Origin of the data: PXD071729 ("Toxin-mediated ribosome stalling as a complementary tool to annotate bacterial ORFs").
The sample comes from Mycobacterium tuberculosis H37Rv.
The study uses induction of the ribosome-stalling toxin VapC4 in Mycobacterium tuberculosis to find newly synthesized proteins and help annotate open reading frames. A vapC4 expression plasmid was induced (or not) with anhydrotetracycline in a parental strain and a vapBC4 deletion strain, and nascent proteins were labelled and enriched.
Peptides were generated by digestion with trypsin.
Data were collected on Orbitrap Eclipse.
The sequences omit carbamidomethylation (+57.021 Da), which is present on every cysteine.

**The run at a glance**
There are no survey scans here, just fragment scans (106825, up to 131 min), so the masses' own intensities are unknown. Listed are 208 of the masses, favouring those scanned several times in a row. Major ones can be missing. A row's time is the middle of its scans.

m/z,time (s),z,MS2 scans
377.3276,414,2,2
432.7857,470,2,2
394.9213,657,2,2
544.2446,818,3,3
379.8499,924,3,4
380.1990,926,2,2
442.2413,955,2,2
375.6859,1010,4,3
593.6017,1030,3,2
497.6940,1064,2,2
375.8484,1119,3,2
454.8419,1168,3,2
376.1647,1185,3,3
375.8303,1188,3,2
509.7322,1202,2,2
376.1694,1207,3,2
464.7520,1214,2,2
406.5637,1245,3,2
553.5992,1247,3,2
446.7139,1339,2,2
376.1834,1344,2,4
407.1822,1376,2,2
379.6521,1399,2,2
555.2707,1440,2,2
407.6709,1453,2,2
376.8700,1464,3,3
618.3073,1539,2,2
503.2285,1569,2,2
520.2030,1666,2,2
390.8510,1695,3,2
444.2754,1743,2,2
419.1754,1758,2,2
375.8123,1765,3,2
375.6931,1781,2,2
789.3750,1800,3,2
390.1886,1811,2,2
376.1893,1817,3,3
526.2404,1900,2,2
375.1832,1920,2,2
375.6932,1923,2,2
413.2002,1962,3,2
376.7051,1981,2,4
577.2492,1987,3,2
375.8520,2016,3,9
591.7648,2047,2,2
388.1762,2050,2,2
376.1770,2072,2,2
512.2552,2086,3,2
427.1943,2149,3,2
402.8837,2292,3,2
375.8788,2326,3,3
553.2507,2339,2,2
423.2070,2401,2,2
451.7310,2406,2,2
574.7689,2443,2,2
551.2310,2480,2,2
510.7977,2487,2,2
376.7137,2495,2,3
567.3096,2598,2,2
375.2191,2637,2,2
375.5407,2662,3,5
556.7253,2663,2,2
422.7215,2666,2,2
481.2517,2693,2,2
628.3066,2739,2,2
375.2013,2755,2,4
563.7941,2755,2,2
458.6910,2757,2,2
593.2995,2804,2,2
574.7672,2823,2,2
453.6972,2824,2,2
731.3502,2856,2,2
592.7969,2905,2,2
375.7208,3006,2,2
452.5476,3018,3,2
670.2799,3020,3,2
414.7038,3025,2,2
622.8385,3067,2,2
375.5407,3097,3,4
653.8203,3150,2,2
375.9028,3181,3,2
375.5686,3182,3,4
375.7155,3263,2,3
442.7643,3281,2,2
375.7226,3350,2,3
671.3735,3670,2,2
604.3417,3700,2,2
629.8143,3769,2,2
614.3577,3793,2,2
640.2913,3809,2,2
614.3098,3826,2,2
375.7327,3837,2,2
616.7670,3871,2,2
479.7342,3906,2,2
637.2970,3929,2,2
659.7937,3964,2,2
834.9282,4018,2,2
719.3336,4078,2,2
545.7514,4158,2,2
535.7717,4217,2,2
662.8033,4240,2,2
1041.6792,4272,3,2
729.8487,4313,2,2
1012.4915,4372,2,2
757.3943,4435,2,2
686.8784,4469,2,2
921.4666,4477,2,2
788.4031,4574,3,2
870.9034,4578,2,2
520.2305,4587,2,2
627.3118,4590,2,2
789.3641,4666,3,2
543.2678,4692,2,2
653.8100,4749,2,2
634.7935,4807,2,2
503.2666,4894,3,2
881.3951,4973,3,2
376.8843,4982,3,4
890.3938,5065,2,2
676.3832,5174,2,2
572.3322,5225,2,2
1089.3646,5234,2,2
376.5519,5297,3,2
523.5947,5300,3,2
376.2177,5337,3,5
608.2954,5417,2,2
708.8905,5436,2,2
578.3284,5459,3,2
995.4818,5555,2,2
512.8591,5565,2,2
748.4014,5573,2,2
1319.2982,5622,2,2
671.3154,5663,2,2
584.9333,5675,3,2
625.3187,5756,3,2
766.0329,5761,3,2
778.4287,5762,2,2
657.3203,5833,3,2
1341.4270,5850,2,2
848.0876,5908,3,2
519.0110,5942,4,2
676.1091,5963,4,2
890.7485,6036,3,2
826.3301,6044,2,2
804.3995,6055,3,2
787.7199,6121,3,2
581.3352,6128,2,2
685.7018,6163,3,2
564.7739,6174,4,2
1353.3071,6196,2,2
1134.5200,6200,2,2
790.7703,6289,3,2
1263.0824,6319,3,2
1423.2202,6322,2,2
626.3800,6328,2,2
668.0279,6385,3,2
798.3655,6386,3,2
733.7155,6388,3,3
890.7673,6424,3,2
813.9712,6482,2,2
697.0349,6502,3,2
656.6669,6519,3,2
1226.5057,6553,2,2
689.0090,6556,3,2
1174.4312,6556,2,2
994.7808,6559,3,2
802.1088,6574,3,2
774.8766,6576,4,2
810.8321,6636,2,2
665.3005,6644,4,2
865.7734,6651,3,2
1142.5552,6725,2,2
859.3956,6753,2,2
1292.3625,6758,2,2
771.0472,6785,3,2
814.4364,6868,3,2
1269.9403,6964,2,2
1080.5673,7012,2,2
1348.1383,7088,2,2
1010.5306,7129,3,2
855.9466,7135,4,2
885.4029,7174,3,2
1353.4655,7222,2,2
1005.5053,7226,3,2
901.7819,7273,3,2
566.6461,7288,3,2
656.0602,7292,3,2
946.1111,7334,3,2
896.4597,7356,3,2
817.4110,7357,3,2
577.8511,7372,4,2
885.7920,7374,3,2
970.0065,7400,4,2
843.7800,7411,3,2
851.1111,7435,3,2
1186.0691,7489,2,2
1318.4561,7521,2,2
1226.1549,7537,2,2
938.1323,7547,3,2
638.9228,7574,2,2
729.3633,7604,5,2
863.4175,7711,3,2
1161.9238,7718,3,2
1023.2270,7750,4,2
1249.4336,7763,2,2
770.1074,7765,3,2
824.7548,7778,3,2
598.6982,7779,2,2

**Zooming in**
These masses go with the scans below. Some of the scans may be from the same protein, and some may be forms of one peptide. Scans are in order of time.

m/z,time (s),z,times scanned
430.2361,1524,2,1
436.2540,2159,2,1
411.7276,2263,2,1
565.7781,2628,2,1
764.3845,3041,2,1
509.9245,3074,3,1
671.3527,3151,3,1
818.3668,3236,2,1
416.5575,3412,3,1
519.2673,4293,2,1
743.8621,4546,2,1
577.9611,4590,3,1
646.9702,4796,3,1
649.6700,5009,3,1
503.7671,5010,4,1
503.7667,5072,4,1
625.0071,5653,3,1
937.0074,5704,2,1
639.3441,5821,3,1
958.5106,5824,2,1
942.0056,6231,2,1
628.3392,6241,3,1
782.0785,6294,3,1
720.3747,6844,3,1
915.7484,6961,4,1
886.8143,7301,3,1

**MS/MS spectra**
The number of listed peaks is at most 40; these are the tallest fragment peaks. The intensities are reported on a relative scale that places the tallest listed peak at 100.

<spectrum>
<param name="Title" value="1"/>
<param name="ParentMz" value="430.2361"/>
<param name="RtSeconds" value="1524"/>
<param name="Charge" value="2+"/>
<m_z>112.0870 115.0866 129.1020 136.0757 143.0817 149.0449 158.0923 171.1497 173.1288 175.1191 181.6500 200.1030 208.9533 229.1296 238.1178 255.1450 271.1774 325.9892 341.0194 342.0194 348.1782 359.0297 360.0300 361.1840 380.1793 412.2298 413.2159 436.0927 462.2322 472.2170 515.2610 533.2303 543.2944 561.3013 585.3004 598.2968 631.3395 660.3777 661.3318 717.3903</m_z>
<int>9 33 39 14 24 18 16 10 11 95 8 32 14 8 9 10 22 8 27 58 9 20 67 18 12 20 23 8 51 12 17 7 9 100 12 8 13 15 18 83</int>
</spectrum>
Fragment ions: 112.0870 -> imm(R-NH3) | 115.0866 -> a2 | 143.0817 -> b2 | 158.0923 -> y1-NH3 | 175.1191 -> y1 | 200.1030 -> b3 | 361.1840 -> y3 | 462.2322 -> y4 | 543.2944 -> y5-H2O | 561.3013 -> y5 | 717.3903 -> y7
Putative peptide: AAGVVTGER - 0.99

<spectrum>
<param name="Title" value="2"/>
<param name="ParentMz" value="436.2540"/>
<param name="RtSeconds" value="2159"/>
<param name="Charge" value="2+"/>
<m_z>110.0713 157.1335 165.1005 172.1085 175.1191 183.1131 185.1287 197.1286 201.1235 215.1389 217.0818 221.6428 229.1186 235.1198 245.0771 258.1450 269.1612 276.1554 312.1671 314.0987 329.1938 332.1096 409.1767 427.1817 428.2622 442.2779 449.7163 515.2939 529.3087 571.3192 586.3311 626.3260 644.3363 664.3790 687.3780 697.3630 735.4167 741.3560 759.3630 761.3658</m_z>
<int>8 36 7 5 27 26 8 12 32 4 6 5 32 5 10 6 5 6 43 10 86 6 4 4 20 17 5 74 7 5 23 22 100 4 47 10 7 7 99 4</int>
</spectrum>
Fragment ions: 157.1335 -> a2 | 175.1191 -> y1 | 185.1287 -> b2 | 221.6428 -> y4++ | 442.2779 -> y4 | 529.3087 -> y5 | 586.3311 -> y6 | 687.3780 -> y7
Putative peptide: ALTGSPVAR - 0.99
Another precursor seems to contribute: LDESVPGR (2+), giving 229.1186 -> b2 | 329.1938 -> y3 | 428.2622 -> y4 | 515.2939 -> y5 | 644.3363 -> y6 | 759.3630 -> y7

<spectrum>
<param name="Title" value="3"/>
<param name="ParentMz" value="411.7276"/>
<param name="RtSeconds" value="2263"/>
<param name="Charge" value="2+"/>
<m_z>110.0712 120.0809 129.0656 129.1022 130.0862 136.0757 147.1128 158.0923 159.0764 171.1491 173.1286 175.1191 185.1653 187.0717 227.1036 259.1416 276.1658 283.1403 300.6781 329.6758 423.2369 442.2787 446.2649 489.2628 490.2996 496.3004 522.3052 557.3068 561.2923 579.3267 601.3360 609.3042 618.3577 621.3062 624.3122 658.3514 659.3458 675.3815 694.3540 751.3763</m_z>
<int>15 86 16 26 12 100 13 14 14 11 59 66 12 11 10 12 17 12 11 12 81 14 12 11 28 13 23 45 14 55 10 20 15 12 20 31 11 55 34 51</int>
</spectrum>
Fragment ions: 120.0809 -> imm(F) | 158.0923 -> y1-NH3 | 175.1191 -> y1 | 300.6781 -> y5-H2O++ | 329.6758 -> y6-NH3++ | 490.2996 -> y4 | 601.3360 -> y5-NH3 | 618.3577 -> y5 | 658.3514 -> y6-NH3 | 675.3815 -> y6
Putative peptide: FGQTTIR - 0.98

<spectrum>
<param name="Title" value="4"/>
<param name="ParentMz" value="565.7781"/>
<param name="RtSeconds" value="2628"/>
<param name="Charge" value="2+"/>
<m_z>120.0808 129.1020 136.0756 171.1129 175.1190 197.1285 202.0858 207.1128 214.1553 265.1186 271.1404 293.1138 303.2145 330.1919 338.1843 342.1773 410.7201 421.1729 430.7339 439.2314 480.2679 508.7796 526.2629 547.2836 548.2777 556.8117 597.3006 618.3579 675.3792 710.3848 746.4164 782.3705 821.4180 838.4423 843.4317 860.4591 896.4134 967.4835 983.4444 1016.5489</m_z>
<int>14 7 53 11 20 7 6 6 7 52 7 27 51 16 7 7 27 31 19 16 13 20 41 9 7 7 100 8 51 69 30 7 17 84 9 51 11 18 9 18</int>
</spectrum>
Fragment ions: 136.0756 -> imm(Y) | 175.1190 -> y1 | 265.1186 -> a2 | 293.1138 -> b2 | 338.1843 -> y2 | 410.7201 -> y7-H2O++ | 421.1729 -> b3 | 439.2314 -> y3 | 526.2629 -> y4 | 597.3006 -> y5 | 710.3848 -> y6 | 821.4180 -> y7-NH3 | 838.4423 -> y7 | 967.4835 -> y8
Putative peptide: YEQIASTYR - 0.99
Another precursor seems to contribute: IGVNAGSLDKR (2+), giving 171.1129 -> b2 | 303.2145 -> y2 | 618.3579 -> y5 | 675.3792 -> y6 | 746.4164 -> y7 | 860.4591 -> y8 | 1016.5489 -> y10

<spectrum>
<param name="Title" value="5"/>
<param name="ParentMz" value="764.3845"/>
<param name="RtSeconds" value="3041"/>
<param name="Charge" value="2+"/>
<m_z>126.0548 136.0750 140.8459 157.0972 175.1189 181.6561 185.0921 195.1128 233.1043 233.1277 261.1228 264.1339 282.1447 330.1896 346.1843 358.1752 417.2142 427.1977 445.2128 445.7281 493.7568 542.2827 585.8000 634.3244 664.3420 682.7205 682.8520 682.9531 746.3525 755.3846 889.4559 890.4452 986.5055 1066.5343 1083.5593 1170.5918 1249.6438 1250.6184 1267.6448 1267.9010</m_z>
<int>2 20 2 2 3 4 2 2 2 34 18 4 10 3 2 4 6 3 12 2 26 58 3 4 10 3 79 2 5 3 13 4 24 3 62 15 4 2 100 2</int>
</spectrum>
Fragment ions: 136.0750 -> imm(Y) | 157.0972 -> PS-CO internal | 175.1189 -> y1 | 185.0921 -> PS internal | 195.1128 -> PP internal | 233.1277 -> a2 | 261.1228 -> b2 | 264.1339 -> PPS-H2O internal | 282.1447 -> PPS internal | 358.1752 -> b3 | 417.2142 -> a4 | 427.1977 -> b4-H2O | 445.2128 -> b4 | 493.7568 -> y8++ | 542.2827 -> y9++ | 585.8000 -> y10++ | 634.3244 -> y11++ | 664.3420 -> y5 | 682.8520 -> y12++ | 755.3846 -> precursor-H2O++ | 889.4559 -> y7 | 986.5055 -> y8 | 1066.5343 -> y9-NH3 | 1083.5593 -> y9 | 1170.5918 -> y10 | 1249.6438 -> y11-H2O | 1250.6184 -> y11-NH3 | 1267.6448 -> y11
Putative peptide: YPPSPPPQPTQYR - 0.99

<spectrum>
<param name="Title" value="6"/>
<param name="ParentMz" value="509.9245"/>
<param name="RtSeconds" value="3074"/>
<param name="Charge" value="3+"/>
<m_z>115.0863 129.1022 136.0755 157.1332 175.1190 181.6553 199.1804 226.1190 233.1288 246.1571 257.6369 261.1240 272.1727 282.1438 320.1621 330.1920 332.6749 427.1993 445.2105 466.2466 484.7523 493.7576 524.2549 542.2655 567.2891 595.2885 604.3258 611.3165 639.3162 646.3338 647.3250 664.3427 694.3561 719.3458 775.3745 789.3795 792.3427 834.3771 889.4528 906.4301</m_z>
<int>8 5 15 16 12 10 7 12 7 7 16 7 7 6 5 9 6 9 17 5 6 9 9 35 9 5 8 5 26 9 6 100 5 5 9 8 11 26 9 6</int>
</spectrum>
The same neutral mass as scan 5, at another charge. Shared peaks include that scan's b2, b4, y1, y5, y7 and y8++.
Fragment ions: 136.0755 -> imm(Y) | 175.1190 -> y1 | 226.1190 -> PQ internal | 233.1288 -> a2 | 261.1240 -> b2 | 282.1438 -> PPS internal | 332.6749 -> y5++ | 427.1993 -> b4-H2O | 445.2105 -> b4 | 466.2466 -> y3 | 484.7523 -> y8-H2O++ | 493.7576 -> y8++ | 524.2549 -> b5-H2O | 542.2655 -> b5 | 567.2891 -> y4 | 611.3165 -> a6 | 639.3162 -> b6 | 646.3338 -> y5-H2O | 664.3427 -> y5 | 775.3745 -> y6-NH3 | 889.4528 -> y7
Putative peptide: YPPSPPPQPTQYR - 0.99

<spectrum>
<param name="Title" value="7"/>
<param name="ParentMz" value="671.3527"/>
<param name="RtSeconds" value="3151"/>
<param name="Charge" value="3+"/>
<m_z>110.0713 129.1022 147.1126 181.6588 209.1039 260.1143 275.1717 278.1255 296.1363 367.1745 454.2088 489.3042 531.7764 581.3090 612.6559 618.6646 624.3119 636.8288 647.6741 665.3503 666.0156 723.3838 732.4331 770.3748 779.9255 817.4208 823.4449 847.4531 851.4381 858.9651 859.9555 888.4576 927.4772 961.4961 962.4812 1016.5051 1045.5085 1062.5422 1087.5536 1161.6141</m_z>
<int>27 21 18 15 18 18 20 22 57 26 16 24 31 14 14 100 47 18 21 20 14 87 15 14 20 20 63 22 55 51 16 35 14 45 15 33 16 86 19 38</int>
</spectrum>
Fragment ions: 110.0713 -> imm(H) | 129.1022 -> y1-H2O | 147.1126 -> y1 | 209.1039 -> HA internal | 275.1717 -> y3 | 278.1255 -> b3-H2O | 296.1363 -> b3 | 367.1745 -> b4 | 454.2088 -> b5 | 489.3042 -> y5 | 531.7764 -> y10++ | 581.3090 -> y11++ | 618.6646 -> y18+++ | 624.3119 -> b7 | 636.8288 -> y12-NH3++ | 647.6741 -> y19+++ | 665.3503 -> precursor-H2O+++ | 723.3838 -> b8 | 732.4331 -> y7 | 779.9255 -> y15++ | 823.4449 -> y16++ | 847.4531 -> y8 | 851.4381 -> b9 | 858.9651 -> y17++ | 961.4961 -> y9 | 1045.5085 -> y10-NH3 | 1062.5422 -> y10 | 1161.6141 -> y11
Putative peptide: ASHASLGVQVTNDKDTLGAK - 0.99

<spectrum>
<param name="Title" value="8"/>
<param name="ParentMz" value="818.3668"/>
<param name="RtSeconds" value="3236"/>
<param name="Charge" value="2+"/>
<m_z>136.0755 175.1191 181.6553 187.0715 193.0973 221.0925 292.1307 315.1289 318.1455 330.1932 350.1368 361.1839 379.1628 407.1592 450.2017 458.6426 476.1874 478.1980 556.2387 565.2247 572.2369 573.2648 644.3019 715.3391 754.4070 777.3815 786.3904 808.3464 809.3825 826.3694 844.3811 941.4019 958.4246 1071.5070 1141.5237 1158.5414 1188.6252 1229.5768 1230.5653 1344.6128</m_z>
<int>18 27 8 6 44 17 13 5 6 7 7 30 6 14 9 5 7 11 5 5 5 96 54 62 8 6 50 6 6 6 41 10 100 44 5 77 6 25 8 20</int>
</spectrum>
Fragment ions: 136.0755 -> imm(Y) | 175.1191 -> y1 | 187.0715 -> AD internal | 193.0973 -> a2 | 221.0925 -> b2 | 292.1307 -> b3 | 315.1289 -> NEA internal | 350.1368 -> YAD internal | 361.1839 -> y3 | 379.1628 -> a4 | 407.1592 -> b4 | 450.2017 -> a5 | 478.1980 -> b5 | 556.2387 -> y5-NH3 | 565.2247 -> b6 | 573.2648 -> y5 | 644.3019 -> y6 | 715.3391 -> y7 | 826.3694 -> y8-H2O | 844.3811 -> y8 | 941.4019 -> y9-NH3 | 958.4246 -> y9 | 1071.5070 -> y10 | 1141.5237 -> y11-NH3 | 1158.5414 -> y11 | 1229.5768 -> y12 | 1344.6128 -> y13
Putative peptide: GYADASLNEAAPDADR - 0.99

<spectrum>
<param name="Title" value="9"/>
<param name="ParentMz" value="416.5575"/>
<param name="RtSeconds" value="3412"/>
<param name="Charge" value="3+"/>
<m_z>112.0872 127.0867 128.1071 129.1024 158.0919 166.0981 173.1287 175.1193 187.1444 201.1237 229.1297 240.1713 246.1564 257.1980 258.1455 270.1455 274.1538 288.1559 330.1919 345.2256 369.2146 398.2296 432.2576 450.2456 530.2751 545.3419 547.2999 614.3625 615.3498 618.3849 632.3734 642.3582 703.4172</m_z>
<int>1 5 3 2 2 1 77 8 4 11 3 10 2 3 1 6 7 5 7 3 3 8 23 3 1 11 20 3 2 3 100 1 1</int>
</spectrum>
Fragment ions: none
Putative peptide: not identified

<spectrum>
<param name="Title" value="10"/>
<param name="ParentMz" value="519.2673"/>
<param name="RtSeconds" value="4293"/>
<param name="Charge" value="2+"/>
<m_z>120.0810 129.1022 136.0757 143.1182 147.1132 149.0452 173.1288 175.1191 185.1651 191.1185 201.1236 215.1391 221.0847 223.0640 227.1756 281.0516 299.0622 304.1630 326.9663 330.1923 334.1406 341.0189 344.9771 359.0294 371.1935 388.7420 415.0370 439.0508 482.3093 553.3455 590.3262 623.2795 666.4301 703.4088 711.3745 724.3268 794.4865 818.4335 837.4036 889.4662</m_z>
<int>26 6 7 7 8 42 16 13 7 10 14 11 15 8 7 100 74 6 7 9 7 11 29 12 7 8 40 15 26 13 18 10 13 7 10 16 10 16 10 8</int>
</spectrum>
Fragment ions: 120.0810 -> imm(F) | 173.1288 -> a2 | 175.1191 -> y1 | 201.1236 -> b2 | 304.1630 -> y2 | 623.2795 -> y5 | 724.3268 -> y6 | 837.4036 -> y7
Putative peptide: SLITGFDER - 0.99
Another precursor seems to contribute: LEQLAPLPR (2+), giving 371.1935 -> b3 | 482.3093 -> y4 | 553.3455 -> y5 | 666.4301 -> y6 | 794.4865 -> y7

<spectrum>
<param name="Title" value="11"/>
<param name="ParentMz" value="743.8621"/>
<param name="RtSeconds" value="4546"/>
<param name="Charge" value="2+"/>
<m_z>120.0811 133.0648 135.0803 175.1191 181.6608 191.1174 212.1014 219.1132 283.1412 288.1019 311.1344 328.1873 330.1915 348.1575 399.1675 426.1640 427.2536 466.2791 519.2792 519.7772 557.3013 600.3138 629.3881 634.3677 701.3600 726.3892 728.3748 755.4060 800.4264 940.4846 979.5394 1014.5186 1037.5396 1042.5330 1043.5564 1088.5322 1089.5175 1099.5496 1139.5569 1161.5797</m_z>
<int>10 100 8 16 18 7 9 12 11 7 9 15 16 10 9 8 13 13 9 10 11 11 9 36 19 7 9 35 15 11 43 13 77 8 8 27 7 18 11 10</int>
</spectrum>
Fragment ions: 120.0811 -> imm(F) | 175.1191 -> y1 | 191.1174 -> a2 | 219.1132 -> b2 | 348.1575 -> b3 | 466.2791 -> y4 | 634.3677 -> y6 | 979.5394 -> y9 | 1139.5569 -> y10
Putative peptide: FAECPTFPAPPPR - 0.99

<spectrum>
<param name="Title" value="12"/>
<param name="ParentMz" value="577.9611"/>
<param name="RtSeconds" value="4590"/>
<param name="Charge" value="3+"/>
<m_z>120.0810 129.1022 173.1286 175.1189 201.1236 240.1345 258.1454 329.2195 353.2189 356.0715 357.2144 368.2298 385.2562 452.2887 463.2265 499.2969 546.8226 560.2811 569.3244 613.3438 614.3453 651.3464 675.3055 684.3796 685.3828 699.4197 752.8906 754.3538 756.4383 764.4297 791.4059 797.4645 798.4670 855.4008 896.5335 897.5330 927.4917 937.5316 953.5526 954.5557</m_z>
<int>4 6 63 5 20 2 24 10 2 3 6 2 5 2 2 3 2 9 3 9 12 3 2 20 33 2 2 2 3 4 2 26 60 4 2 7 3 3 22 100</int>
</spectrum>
Fragment ions: 120.0810 -> imm(F) | 175.1189 -> y1 | 463.2265 -> y5 | 560.2811 -> y6 | 675.3055 -> y7 | 764.4297 -> b9-H2O
Putative peptide: APGATVALTFQDPSGGSR - 0.60
Another precursor seems to contribute: TVGVLANNPLR (2+), giving 201.1236 -> b2 | 258.1454 -> b3 | 357.2144 -> b4 | 385.2562 -> y3 | 499.2969 -> y4 | 613.3438 -> y5 | 684.3796 -> y6 | 797.4645 -> y7 | 896.5335 -> y8 | 953.5526 -> y9

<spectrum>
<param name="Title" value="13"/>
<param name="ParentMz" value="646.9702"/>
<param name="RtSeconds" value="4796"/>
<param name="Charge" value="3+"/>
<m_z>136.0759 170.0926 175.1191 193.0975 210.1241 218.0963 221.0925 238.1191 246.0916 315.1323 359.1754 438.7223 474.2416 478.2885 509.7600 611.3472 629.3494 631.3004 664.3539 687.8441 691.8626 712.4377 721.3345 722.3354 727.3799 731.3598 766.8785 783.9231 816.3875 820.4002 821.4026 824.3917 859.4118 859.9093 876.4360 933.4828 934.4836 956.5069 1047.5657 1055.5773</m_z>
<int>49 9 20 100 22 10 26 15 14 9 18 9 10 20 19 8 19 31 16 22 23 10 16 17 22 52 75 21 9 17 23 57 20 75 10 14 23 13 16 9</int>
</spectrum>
Compared with scan 8, the neutral mass is about 303.17 Da heavier. Shared peaks include scan 8's b2 and y1. Shifted by that mass: scan 8's y3 to 664.3539 (y5 here), y5 to 876.4360 (y7 here).
Fragment ions: 136.0759 -> imm(Y) | 175.1191 -> y1 | 193.0975 -> a2 | 221.0925 -> b2 | 315.1323 -> NEA internal | 438.7223 -> y7++ | 474.2416 -> y8++ | 478.2885 -> y3 | 509.7600 -> y9++ | 631.3004 -> y11++ | 664.3539 -> y5 | 687.8441 -> y12++ | 731.3598 -> y13++ | 766.8785 -> y14++ | 824.3917 -> y15++ | 859.4118 -> y7-NH3 | 859.9093 -> y16++ | 876.4360 -> y7
Putative peptide: GYADASLNEAAPDADRFR - 0.99

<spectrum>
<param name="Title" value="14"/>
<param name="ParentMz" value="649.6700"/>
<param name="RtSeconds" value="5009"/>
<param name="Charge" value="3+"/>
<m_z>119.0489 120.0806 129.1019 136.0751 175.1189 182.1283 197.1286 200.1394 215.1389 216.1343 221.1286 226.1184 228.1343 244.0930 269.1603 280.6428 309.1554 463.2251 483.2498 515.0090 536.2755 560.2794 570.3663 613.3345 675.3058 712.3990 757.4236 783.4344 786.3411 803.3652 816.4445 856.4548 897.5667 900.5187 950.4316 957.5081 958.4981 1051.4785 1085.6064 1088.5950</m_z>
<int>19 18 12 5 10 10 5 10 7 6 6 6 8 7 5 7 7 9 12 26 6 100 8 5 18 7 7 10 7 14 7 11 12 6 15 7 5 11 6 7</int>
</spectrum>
Fragment ions: 120.0806 -> imm(F) | 175.1189 -> y1 | 197.1286 -> LT-H2O internal | 200.1394 -> KA internal | 215.1389 -> LT internal | 216.1343 -> b2 | 221.1286 -> b5++ | 226.1184 -> APG internal | 244.0930 -> QD internal | 269.1603 -> b3-H2O | 280.6428 -> y6++ | 463.2251 -> y5 | 560.2794 -> y6 | 613.3345 -> b7 | 675.3058 -> y7 | 712.3990 -> b8 | 783.4344 -> b9 | 786.3411 -> y8-NH3 | 803.3652 -> y8 | 950.4316 -> y9 | 1051.4785 -> y10
Putative peptide: SKAPGATVALTFQDPSGGSR - 0.99

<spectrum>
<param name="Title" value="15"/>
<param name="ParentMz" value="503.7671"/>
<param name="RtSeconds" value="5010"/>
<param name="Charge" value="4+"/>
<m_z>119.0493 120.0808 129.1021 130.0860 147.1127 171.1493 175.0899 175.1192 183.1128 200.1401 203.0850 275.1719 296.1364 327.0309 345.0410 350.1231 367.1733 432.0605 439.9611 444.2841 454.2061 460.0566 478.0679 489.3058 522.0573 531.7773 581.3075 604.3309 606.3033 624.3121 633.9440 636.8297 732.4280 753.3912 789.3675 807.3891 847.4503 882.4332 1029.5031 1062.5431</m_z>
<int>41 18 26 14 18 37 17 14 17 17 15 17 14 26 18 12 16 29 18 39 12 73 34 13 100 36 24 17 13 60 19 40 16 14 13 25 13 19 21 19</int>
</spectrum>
The same neutral mass as scan 7, at another charge, but 31 min later. Shared peaks include scan 7's y1, y3, y5, y7, y8, y10, y10++ and y11++.
Fragment ions: 129.1021 -> y1-H2O | 130.0860 -> y1-NH3 | 147.1127 -> y1 | 200.1401 -> y2-H2O | 275.1719 -> y3 | 296.1364 -> b3 | 367.1733 -> b4 | 454.2061 -> b5 | 489.3058 -> y5 | 531.7773 -> y10++ | 581.3075 -> y11++ | 604.3309 -> y6 | 606.3033 -> b7-H2O | 624.3121 -> b7 | 636.8297 -> y12-NH3++ | 732.4280 -> y7 | 847.4503 -> y8 | 1062.5431 -> y10
Putative peptide: ASHASLGVQVTNDKDTLGAK - 0.99
Another precursor seems to contribute: MAM[Oxidation]MFEDGHPLSK (3+), giving 203.0850 -> b2 | 350.1231 -> b3 | 444.2841 -> y4 | 753.3912 -> y7 | 882.4332 -> y8 | 1029.5031 -> y9

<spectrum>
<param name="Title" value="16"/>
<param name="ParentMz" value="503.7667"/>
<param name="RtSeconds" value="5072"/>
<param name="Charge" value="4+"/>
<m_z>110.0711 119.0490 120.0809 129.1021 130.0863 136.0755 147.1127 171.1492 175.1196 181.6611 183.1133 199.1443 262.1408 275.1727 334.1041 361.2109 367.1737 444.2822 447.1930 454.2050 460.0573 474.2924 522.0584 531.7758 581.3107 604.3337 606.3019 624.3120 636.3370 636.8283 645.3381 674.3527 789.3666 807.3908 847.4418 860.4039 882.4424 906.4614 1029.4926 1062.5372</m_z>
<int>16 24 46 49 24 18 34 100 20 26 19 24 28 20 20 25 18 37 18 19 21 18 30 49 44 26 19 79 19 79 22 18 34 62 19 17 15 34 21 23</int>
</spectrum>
Same neutral mass as scan 7, in a different charge state, but 32 min later. Recurring here: scan 7's b4, b5, b7, y1, y3, y10, y10++ and y11++.
Fragment ions: 110.0711 -> imm(H) | 129.1021 -> y1-H2O | 130.0863 -> y1-NH3 | 147.1127 -> y1 | 275.1727 -> y3 | 367.1737 -> b4 | 454.2050 -> b5 | 531.7758 -> y10++ | 581.3107 -> y11++ | 604.3337 -> y6 | 606.3019 -> b7-H2O | 624.3120 -> b7 | 636.3370 -> y12-H2O++ | 636.8283 -> y12-NH3++ | 645.3381 -> y12++ | 1062.5372 -> y10
Putative peptide: ASHASLGVQVTNDKDTLGAK - 0.99

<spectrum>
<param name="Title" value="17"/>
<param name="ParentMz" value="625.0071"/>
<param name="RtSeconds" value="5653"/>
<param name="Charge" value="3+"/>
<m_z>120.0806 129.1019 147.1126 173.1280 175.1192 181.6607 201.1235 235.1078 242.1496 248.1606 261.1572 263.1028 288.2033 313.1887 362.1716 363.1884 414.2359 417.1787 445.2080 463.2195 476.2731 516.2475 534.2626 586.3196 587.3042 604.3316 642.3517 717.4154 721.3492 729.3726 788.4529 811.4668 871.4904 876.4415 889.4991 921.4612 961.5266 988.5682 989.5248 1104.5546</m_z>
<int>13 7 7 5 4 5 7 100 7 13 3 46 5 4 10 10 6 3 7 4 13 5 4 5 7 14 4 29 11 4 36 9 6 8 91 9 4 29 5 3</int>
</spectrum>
Fragment ions: 175.1192 -> y1 | 288.2033 -> y2 | 721.3492 -> y7 | 921.4612 -> y9
Putative peptide: VQGVSGLTPISLGSSSDLR - 0.60
Another precursor seems to contribute: DFVTALQLDTK (2+), giving 147.1126 -> y1 | 248.1606 -> y2 | 263.1028 -> b2 | 362.1716 -> b3 | 363.1884 -> y3 | 463.2195 -> b4 | 476.2731 -> y4 | 604.3316 -> y5 | 717.4154 -> y6 | 788.4529 -> y7 | 889.4991 -> y8 | 988.5682 -> y9 | 1104.5546 -> b10

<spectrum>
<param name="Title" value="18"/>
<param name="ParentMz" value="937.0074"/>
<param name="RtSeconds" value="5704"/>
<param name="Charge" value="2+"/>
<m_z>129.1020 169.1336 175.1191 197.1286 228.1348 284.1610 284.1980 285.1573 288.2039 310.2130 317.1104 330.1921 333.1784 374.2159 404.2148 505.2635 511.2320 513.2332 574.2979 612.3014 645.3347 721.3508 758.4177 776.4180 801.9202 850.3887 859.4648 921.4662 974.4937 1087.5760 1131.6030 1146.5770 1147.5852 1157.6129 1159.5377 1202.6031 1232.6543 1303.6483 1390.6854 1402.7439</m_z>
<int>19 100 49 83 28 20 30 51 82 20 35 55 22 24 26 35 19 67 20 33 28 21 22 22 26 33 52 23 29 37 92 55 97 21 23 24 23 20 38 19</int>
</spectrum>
Fragment ions: 175.1191 -> y1 | 228.1348 -> b2 | 285.1573 -> b3 | 288.2039 -> y2 | 721.3508 -> y7 | 921.4662 -> y9 | 1131.6030 -> y11 | 1232.6543 -> y12 | 1402.7439 -> y14
Putative peptide: VQGVSGLTPISLGSSSDLR - 0.99
Another precursor seems to contribute: VPVSNDIPSWGTLTAGEK (2+), giving 197.1286 -> b2 | 333.1784 -> y3 | 404.2148 -> y4 | 505.2635 -> y5 | 612.3014 -> b6 | 776.4180 -> y8 | 1146.5770 -> y11

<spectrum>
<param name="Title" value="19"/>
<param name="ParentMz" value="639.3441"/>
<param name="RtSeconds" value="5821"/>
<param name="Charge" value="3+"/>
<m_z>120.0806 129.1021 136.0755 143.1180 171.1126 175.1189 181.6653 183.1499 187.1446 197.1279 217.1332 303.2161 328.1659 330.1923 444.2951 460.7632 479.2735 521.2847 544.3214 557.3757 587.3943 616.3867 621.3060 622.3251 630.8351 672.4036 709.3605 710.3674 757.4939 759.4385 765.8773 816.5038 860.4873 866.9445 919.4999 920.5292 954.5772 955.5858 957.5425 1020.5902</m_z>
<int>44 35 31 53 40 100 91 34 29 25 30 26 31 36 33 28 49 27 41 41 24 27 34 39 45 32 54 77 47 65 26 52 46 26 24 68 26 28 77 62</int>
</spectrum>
Fragment ions: 120.0806 -> imm(F) | 175.1189 -> y1 | 444.2951 -> y4 | 479.2735 -> y9++ | 557.3757 -> y5 | 672.4036 -> y6 | 759.4385 -> y7 | 860.4873 -> y8 | 957.5425 -> y9
Putative peptide: TAPFTVVGADPTSDIAVVR - 0.90

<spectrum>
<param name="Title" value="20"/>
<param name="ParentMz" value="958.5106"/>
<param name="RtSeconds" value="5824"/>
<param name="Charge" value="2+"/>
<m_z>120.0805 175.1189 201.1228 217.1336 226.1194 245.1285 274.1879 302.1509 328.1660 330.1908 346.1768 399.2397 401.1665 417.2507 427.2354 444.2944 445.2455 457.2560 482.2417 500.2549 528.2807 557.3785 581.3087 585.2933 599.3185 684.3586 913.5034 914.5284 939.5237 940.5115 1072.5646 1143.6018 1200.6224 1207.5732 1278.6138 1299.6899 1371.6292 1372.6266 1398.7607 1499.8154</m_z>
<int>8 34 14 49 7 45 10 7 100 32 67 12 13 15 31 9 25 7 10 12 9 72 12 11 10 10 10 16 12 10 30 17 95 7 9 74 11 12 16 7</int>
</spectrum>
Same neutral mass as scan 19, in a different charge state and at about the same time. The peaks in common include that scan's y1, y4 and y5.
Fragment ions: 120.0805 -> imm(F) | 175.1189 -> y1 | 201.1228 -> TV internal | 217.1336 -> PF-CO internal | 245.1285 -> PF internal | 274.1879 -> y2 | 328.1660 -> PFT-H2O internal | 346.1768 -> PFT internal | 401.1665 -> DPTS internal | 444.2944 -> y4 | 445.2455 -> PFTV internal | 500.2549 -> b5-H2O | 557.3785 -> y5 | 599.3185 -> b6-H2O | 939.5237 -> y9-H2O | 940.5115 -> y9-NH3 | 1072.5646 -> y10 | 1143.6018 -> y11 | 1200.6224 -> y12 | 1299.6899 -> y13 | 1398.7607 -> y14 | 1499.8154 -> y15
Putative peptide: TAPFTVVGADPTSDIAVVR - 0.99

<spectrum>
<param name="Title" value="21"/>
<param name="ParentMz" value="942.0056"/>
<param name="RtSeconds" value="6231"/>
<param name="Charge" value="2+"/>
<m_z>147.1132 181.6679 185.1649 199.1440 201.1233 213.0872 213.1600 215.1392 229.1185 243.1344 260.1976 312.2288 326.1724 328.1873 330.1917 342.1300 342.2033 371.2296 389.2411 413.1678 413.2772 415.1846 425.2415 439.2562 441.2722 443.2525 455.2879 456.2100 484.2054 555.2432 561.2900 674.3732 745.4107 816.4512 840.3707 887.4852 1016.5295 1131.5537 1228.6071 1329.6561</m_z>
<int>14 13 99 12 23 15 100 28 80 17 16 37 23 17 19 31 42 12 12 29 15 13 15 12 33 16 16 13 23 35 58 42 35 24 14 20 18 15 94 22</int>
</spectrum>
Fragment ions: 147.1132 -> y1 | 185.1649 -> a2 | 199.1440 -> VV internal | 201.1233 -> VE-CO internal | 213.0872 -> PD internal | 213.1600 -> b2 | 215.1392 -> LT internal | 229.1185 -> VE internal | 243.1344 -> EL internal | 260.1976 -> y2 | 312.2288 -> b3 | 328.1873 -> VVE internal | 342.1300 -> PDE internal | 342.2033 -> VEL internal | 371.2296 -> y3-H2O | 389.2411 -> y3 | 413.1678 -> PDEA internal | 413.2772 -> a4 | 415.1846 -> LGDE internal | 441.2722 -> b4 | 443.2525 -> VELT internal | 484.2054 -> PDEAA internal | 555.2432 -> PDEAAA internal | 561.2900 -> y5 | 674.3732 -> y6 | 745.4107 -> y7 | 816.4512 -> y8 | 887.4852 -> y9 | 1016.5295 -> y10 | 1131.5537 -> y11 | 1228.6071 -> y12 | 1329.6561 -> y13
Putative peptide: LVVELTPDEAAALGDELK - 0.99

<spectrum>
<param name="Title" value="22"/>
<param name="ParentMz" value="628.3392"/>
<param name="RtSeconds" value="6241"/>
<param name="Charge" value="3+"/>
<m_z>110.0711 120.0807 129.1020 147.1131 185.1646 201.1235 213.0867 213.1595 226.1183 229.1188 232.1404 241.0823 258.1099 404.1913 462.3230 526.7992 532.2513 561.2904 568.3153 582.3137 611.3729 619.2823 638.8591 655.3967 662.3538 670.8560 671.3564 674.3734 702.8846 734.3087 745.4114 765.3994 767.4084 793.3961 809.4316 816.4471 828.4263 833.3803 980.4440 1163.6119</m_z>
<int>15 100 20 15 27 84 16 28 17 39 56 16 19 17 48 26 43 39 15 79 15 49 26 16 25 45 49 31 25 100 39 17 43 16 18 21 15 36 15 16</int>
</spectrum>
Same neutral mass as scan 21, in a different charge state and at about the same time. The peaks in common include scan 21's b2, y1, y5, y6, y7 and y8.
Fragment ions: 129.1020 -> y1-H2O | 147.1131 -> y1 | 185.1646 -> a2 | 213.1595 -> b2 | 561.2904 -> y5 | 655.3967 -> b6 | 674.3734 -> y6 | 745.4114 -> y7 | 816.4471 -> y8
Putative peptide: LVVELTPDEAAALGDELK - 0.90

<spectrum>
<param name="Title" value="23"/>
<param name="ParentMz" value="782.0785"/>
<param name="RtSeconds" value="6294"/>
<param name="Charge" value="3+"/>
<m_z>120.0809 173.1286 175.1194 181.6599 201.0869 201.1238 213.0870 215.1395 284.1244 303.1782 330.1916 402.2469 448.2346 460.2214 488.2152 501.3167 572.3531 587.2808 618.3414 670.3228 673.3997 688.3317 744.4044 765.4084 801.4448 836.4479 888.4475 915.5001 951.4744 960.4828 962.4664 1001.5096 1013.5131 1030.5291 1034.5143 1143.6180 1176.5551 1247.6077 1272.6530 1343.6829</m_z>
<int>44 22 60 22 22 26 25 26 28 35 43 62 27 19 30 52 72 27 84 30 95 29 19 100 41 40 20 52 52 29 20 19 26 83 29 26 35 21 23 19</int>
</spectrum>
Fragment ions: 120.0809 -> imm(F) | 173.1286 -> a2 | 175.1194 -> y1 | 201.0869 -> AE internal | 201.1238 -> b2 | 213.0870 -> PD internal | 215.1395 -> TL internal | 284.1244 -> PDA internal | 303.1782 -> y2 | 402.2469 -> y3 | 488.2152 -> PDAGF internal | 501.3167 -> y4 | 572.3531 -> y5 | 587.2808 -> PDAGFV internal | 670.3228 -> b7-H2O | 673.3997 -> y6 | 688.3317 -> b7 | 888.4475 -> b9 | 915.5001 -> y8 | 1030.5291 -> y9 | 1143.6180 -> y10 | 1272.6530 -> y11 | 1343.6829 -> y12
Putative peptide: ISPDAGFVTLAEIDNQTAVVQR - 0.99
Another precursor seems to contribute: VDYRPITDSEAM[Oxidation]DAFGLLCR (3+), giving 448.2346 -> y3 | 618.3414 -> y5 | 744.4044 -> b6 | 765.4084 -> y6 | 836.4479 -> y7 | 951.4744 -> y8 | 960.4828 -> b8 | 1176.5551 -> b10

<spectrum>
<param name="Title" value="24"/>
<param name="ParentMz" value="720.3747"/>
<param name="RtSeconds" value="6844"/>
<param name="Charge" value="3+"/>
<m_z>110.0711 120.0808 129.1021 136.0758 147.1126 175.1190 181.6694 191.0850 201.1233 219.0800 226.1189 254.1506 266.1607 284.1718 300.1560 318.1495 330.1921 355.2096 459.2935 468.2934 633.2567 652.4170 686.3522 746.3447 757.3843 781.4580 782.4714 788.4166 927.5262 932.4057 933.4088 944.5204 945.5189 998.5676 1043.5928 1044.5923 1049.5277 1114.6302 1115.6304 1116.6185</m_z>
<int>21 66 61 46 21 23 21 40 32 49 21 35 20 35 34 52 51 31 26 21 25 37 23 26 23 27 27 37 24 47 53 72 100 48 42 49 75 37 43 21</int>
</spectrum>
Fragment ions: 110.0711 -> imm(H) | 129.1021 -> y1-H2O | 136.0758 -> imm(Y) | 147.1126 -> y1 | 191.0850 -> a2 | 219.0800 -> b2 | 254.1506 -> b3-CH4SO | 266.1607 -> y2-H2O | 284.1718 -> y2 | 300.1560 -> AVE internal | 318.1495 -> b3 | 355.2096 -> y3 | 468.2934 -> y4 | 633.2567 -> b6 | 652.4170 -> y6 | 746.3447 -> b7 | 781.4580 -> y7 | 932.4057 -> b9 | 933.4088 -> b9 M+1 | 944.5204 -> y8 | 1043.5928 -> y9 | 1044.5923 -> y9 M+1 | 1114.6302 -> y10 | 1115.6304 -> y10 M+1
Putative peptide: M[Oxidation]AVEADLADLAVYEALLAHK - 0.99
Another precursor seems to contribute: LKPAFEGLAALGGFDDVALQK (3+), giving 459.2935 -> y4 | 788.4166 -> y7 | 927.5262 -> b9 | 998.5676 -> b10 | 1049.5277 -> y10

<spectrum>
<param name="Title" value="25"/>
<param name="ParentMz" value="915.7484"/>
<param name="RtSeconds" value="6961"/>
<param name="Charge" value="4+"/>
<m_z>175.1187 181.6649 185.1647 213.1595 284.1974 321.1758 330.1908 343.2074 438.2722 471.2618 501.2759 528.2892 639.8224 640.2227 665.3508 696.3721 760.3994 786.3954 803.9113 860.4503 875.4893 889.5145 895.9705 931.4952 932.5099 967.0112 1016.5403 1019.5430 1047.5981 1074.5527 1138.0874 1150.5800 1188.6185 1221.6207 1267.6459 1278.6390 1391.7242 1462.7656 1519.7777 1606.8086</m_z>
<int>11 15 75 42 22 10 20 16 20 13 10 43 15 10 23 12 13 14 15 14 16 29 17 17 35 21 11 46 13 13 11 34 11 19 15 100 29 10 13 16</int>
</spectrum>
Fragment ions: 438.2722 -> y4 | 640.2227 -> b7-H2O | 889.5145 -> y9
Putative peptide: [Gln->pyro-Glu]-QSEEGSGIILSAEGLILTNNHVIAAAAKPPLGSPPPK - 0.60
Another precursor seems to contribute: VIASTGADVAAALSGAIGAMSGPLHGGAPAR (3+), giving 175.1187 -> y1 | 213.1595 -> b2 | 284.1974 -> b3 | 343.2074 -> y3 | 528.2892 -> y6 | 665.3508 -> y7 | 875.4893 -> y9 | 932.5099 -> y10 | 1019.5430 -> y11 | 1150.5800 -> y12 | 1221.6207 -> y13 | 1278.6390 -> y14 | 1391.7242 -> y15 | 1462.7656 -> y16 | 1519.7777 -> y17 | 1606.8086 -> y18

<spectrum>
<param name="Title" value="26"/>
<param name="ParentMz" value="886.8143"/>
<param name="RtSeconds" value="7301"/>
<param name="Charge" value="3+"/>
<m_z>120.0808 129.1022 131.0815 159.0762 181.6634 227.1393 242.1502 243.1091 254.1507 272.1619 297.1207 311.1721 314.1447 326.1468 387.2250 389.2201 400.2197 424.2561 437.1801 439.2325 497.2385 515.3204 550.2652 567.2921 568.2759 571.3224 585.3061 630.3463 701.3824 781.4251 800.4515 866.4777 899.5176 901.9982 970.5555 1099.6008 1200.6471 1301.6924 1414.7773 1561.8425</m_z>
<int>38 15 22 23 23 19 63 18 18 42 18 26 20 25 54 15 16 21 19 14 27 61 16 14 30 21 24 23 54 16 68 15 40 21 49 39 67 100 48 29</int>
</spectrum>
Fragment ions: none
Putative peptide: no reliable match

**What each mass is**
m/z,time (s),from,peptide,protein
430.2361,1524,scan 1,AAGVVTGER,smtB
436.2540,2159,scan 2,ALTGSPVAR,Uncharacterized protein (P95238)
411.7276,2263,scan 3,FGQTTIR,Probable antibiotic-resistance protein (Q50662)
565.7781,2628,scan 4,YEQIASTYR,Uncharacterized protein (P95238)
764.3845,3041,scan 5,YPPSPPPQPTQYR,pepD
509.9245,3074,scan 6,YPPSPPPQPTQYR,pepD
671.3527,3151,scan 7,ASHASLGVQVTNDKDTLGAK,pepD
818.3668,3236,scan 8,GYADASLNEAAPDADR,Rv3412
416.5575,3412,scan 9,unknown,-
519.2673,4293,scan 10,SLITGFDER,Probable antibiotic-resistance protein (Q50662)
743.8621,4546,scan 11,FAECPTFPAPPPR,smtB
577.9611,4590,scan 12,APGATVALTFQDPSGGSR (uncertain),"pepD, if the peptide is right"
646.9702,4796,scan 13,GYADASLNEAAPDADRFR,Rv3412
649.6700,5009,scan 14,SKAPGATVALTFQDPSGGSR,pepD
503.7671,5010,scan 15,ASHASLGVQVTNDKDTLGAK,pepD
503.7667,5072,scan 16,ASHASLGVQVTNDKDTLGAK,pepD
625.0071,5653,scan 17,VQGVSGLTPISLGSSSDLR (uncertain),"pepD, if the peptide is right"
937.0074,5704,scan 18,VQGVSGLTPISLGSSSDLR,pepD
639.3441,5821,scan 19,TAPFTVVGADPTSDIAVVR,pepD
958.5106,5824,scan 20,TAPFTVVGADPTSDIAVVR,pepD
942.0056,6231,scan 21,LVVELTPDEAAALGDELK,Conserved protein (O05312)
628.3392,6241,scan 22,LVVELTPDEAAALGDELK,Conserved protein (O05312)
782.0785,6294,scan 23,ISPDAGFVTLAEIDNQTAVVQR,Uncharacterized protein (P95238)
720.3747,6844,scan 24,M[Oxidation]AVEADLADLAVYEALLAHK,Rv3412
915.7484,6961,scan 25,[Gln->pyro-Glu]-QSEEGSGIILSAEGLILTNNHVIAAAAKPPLGSPPPK (uncertain),"pepD, if the peptide is right"
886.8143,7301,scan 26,unknown,-

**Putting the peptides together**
- Scans 1 and 11: 2 peptides of HTH-type transcriptional repressor SmtB (smtB, P9WMI5). These scans cover residues 30-42 and 97-105 of its 135 residues.
- Scans 2, 4 and 23: 3 peptides of Uncharacterized protein (Rv2342, P95238). These scans cover residues 23-40 and 54-75 of its 85 residues.
- Scans 3 and 10: 2 peptides of Probable antibiotic-resistance protein (Rv2303c, Q50662). These scans cover residues 78-86 and 252-258 of its 307 residues.
- Scans 5, 6, 7, 14, 15, 16, 18, 19 and 20: 5 peptides of Serine protease PepD (pepD, O53896). These scans cover residues 53-65, 223-260, 374-393 and 434-453 of its 464 residues. Scans 12, 17 and 25 may belong here too.
- Scans 8, 13 and 24: 3 peptides of Uncharacterized protein Rv3412 (Rv3412, P9WKY9). These scans cover residues 40-59 and 117-134 of its 136 residues.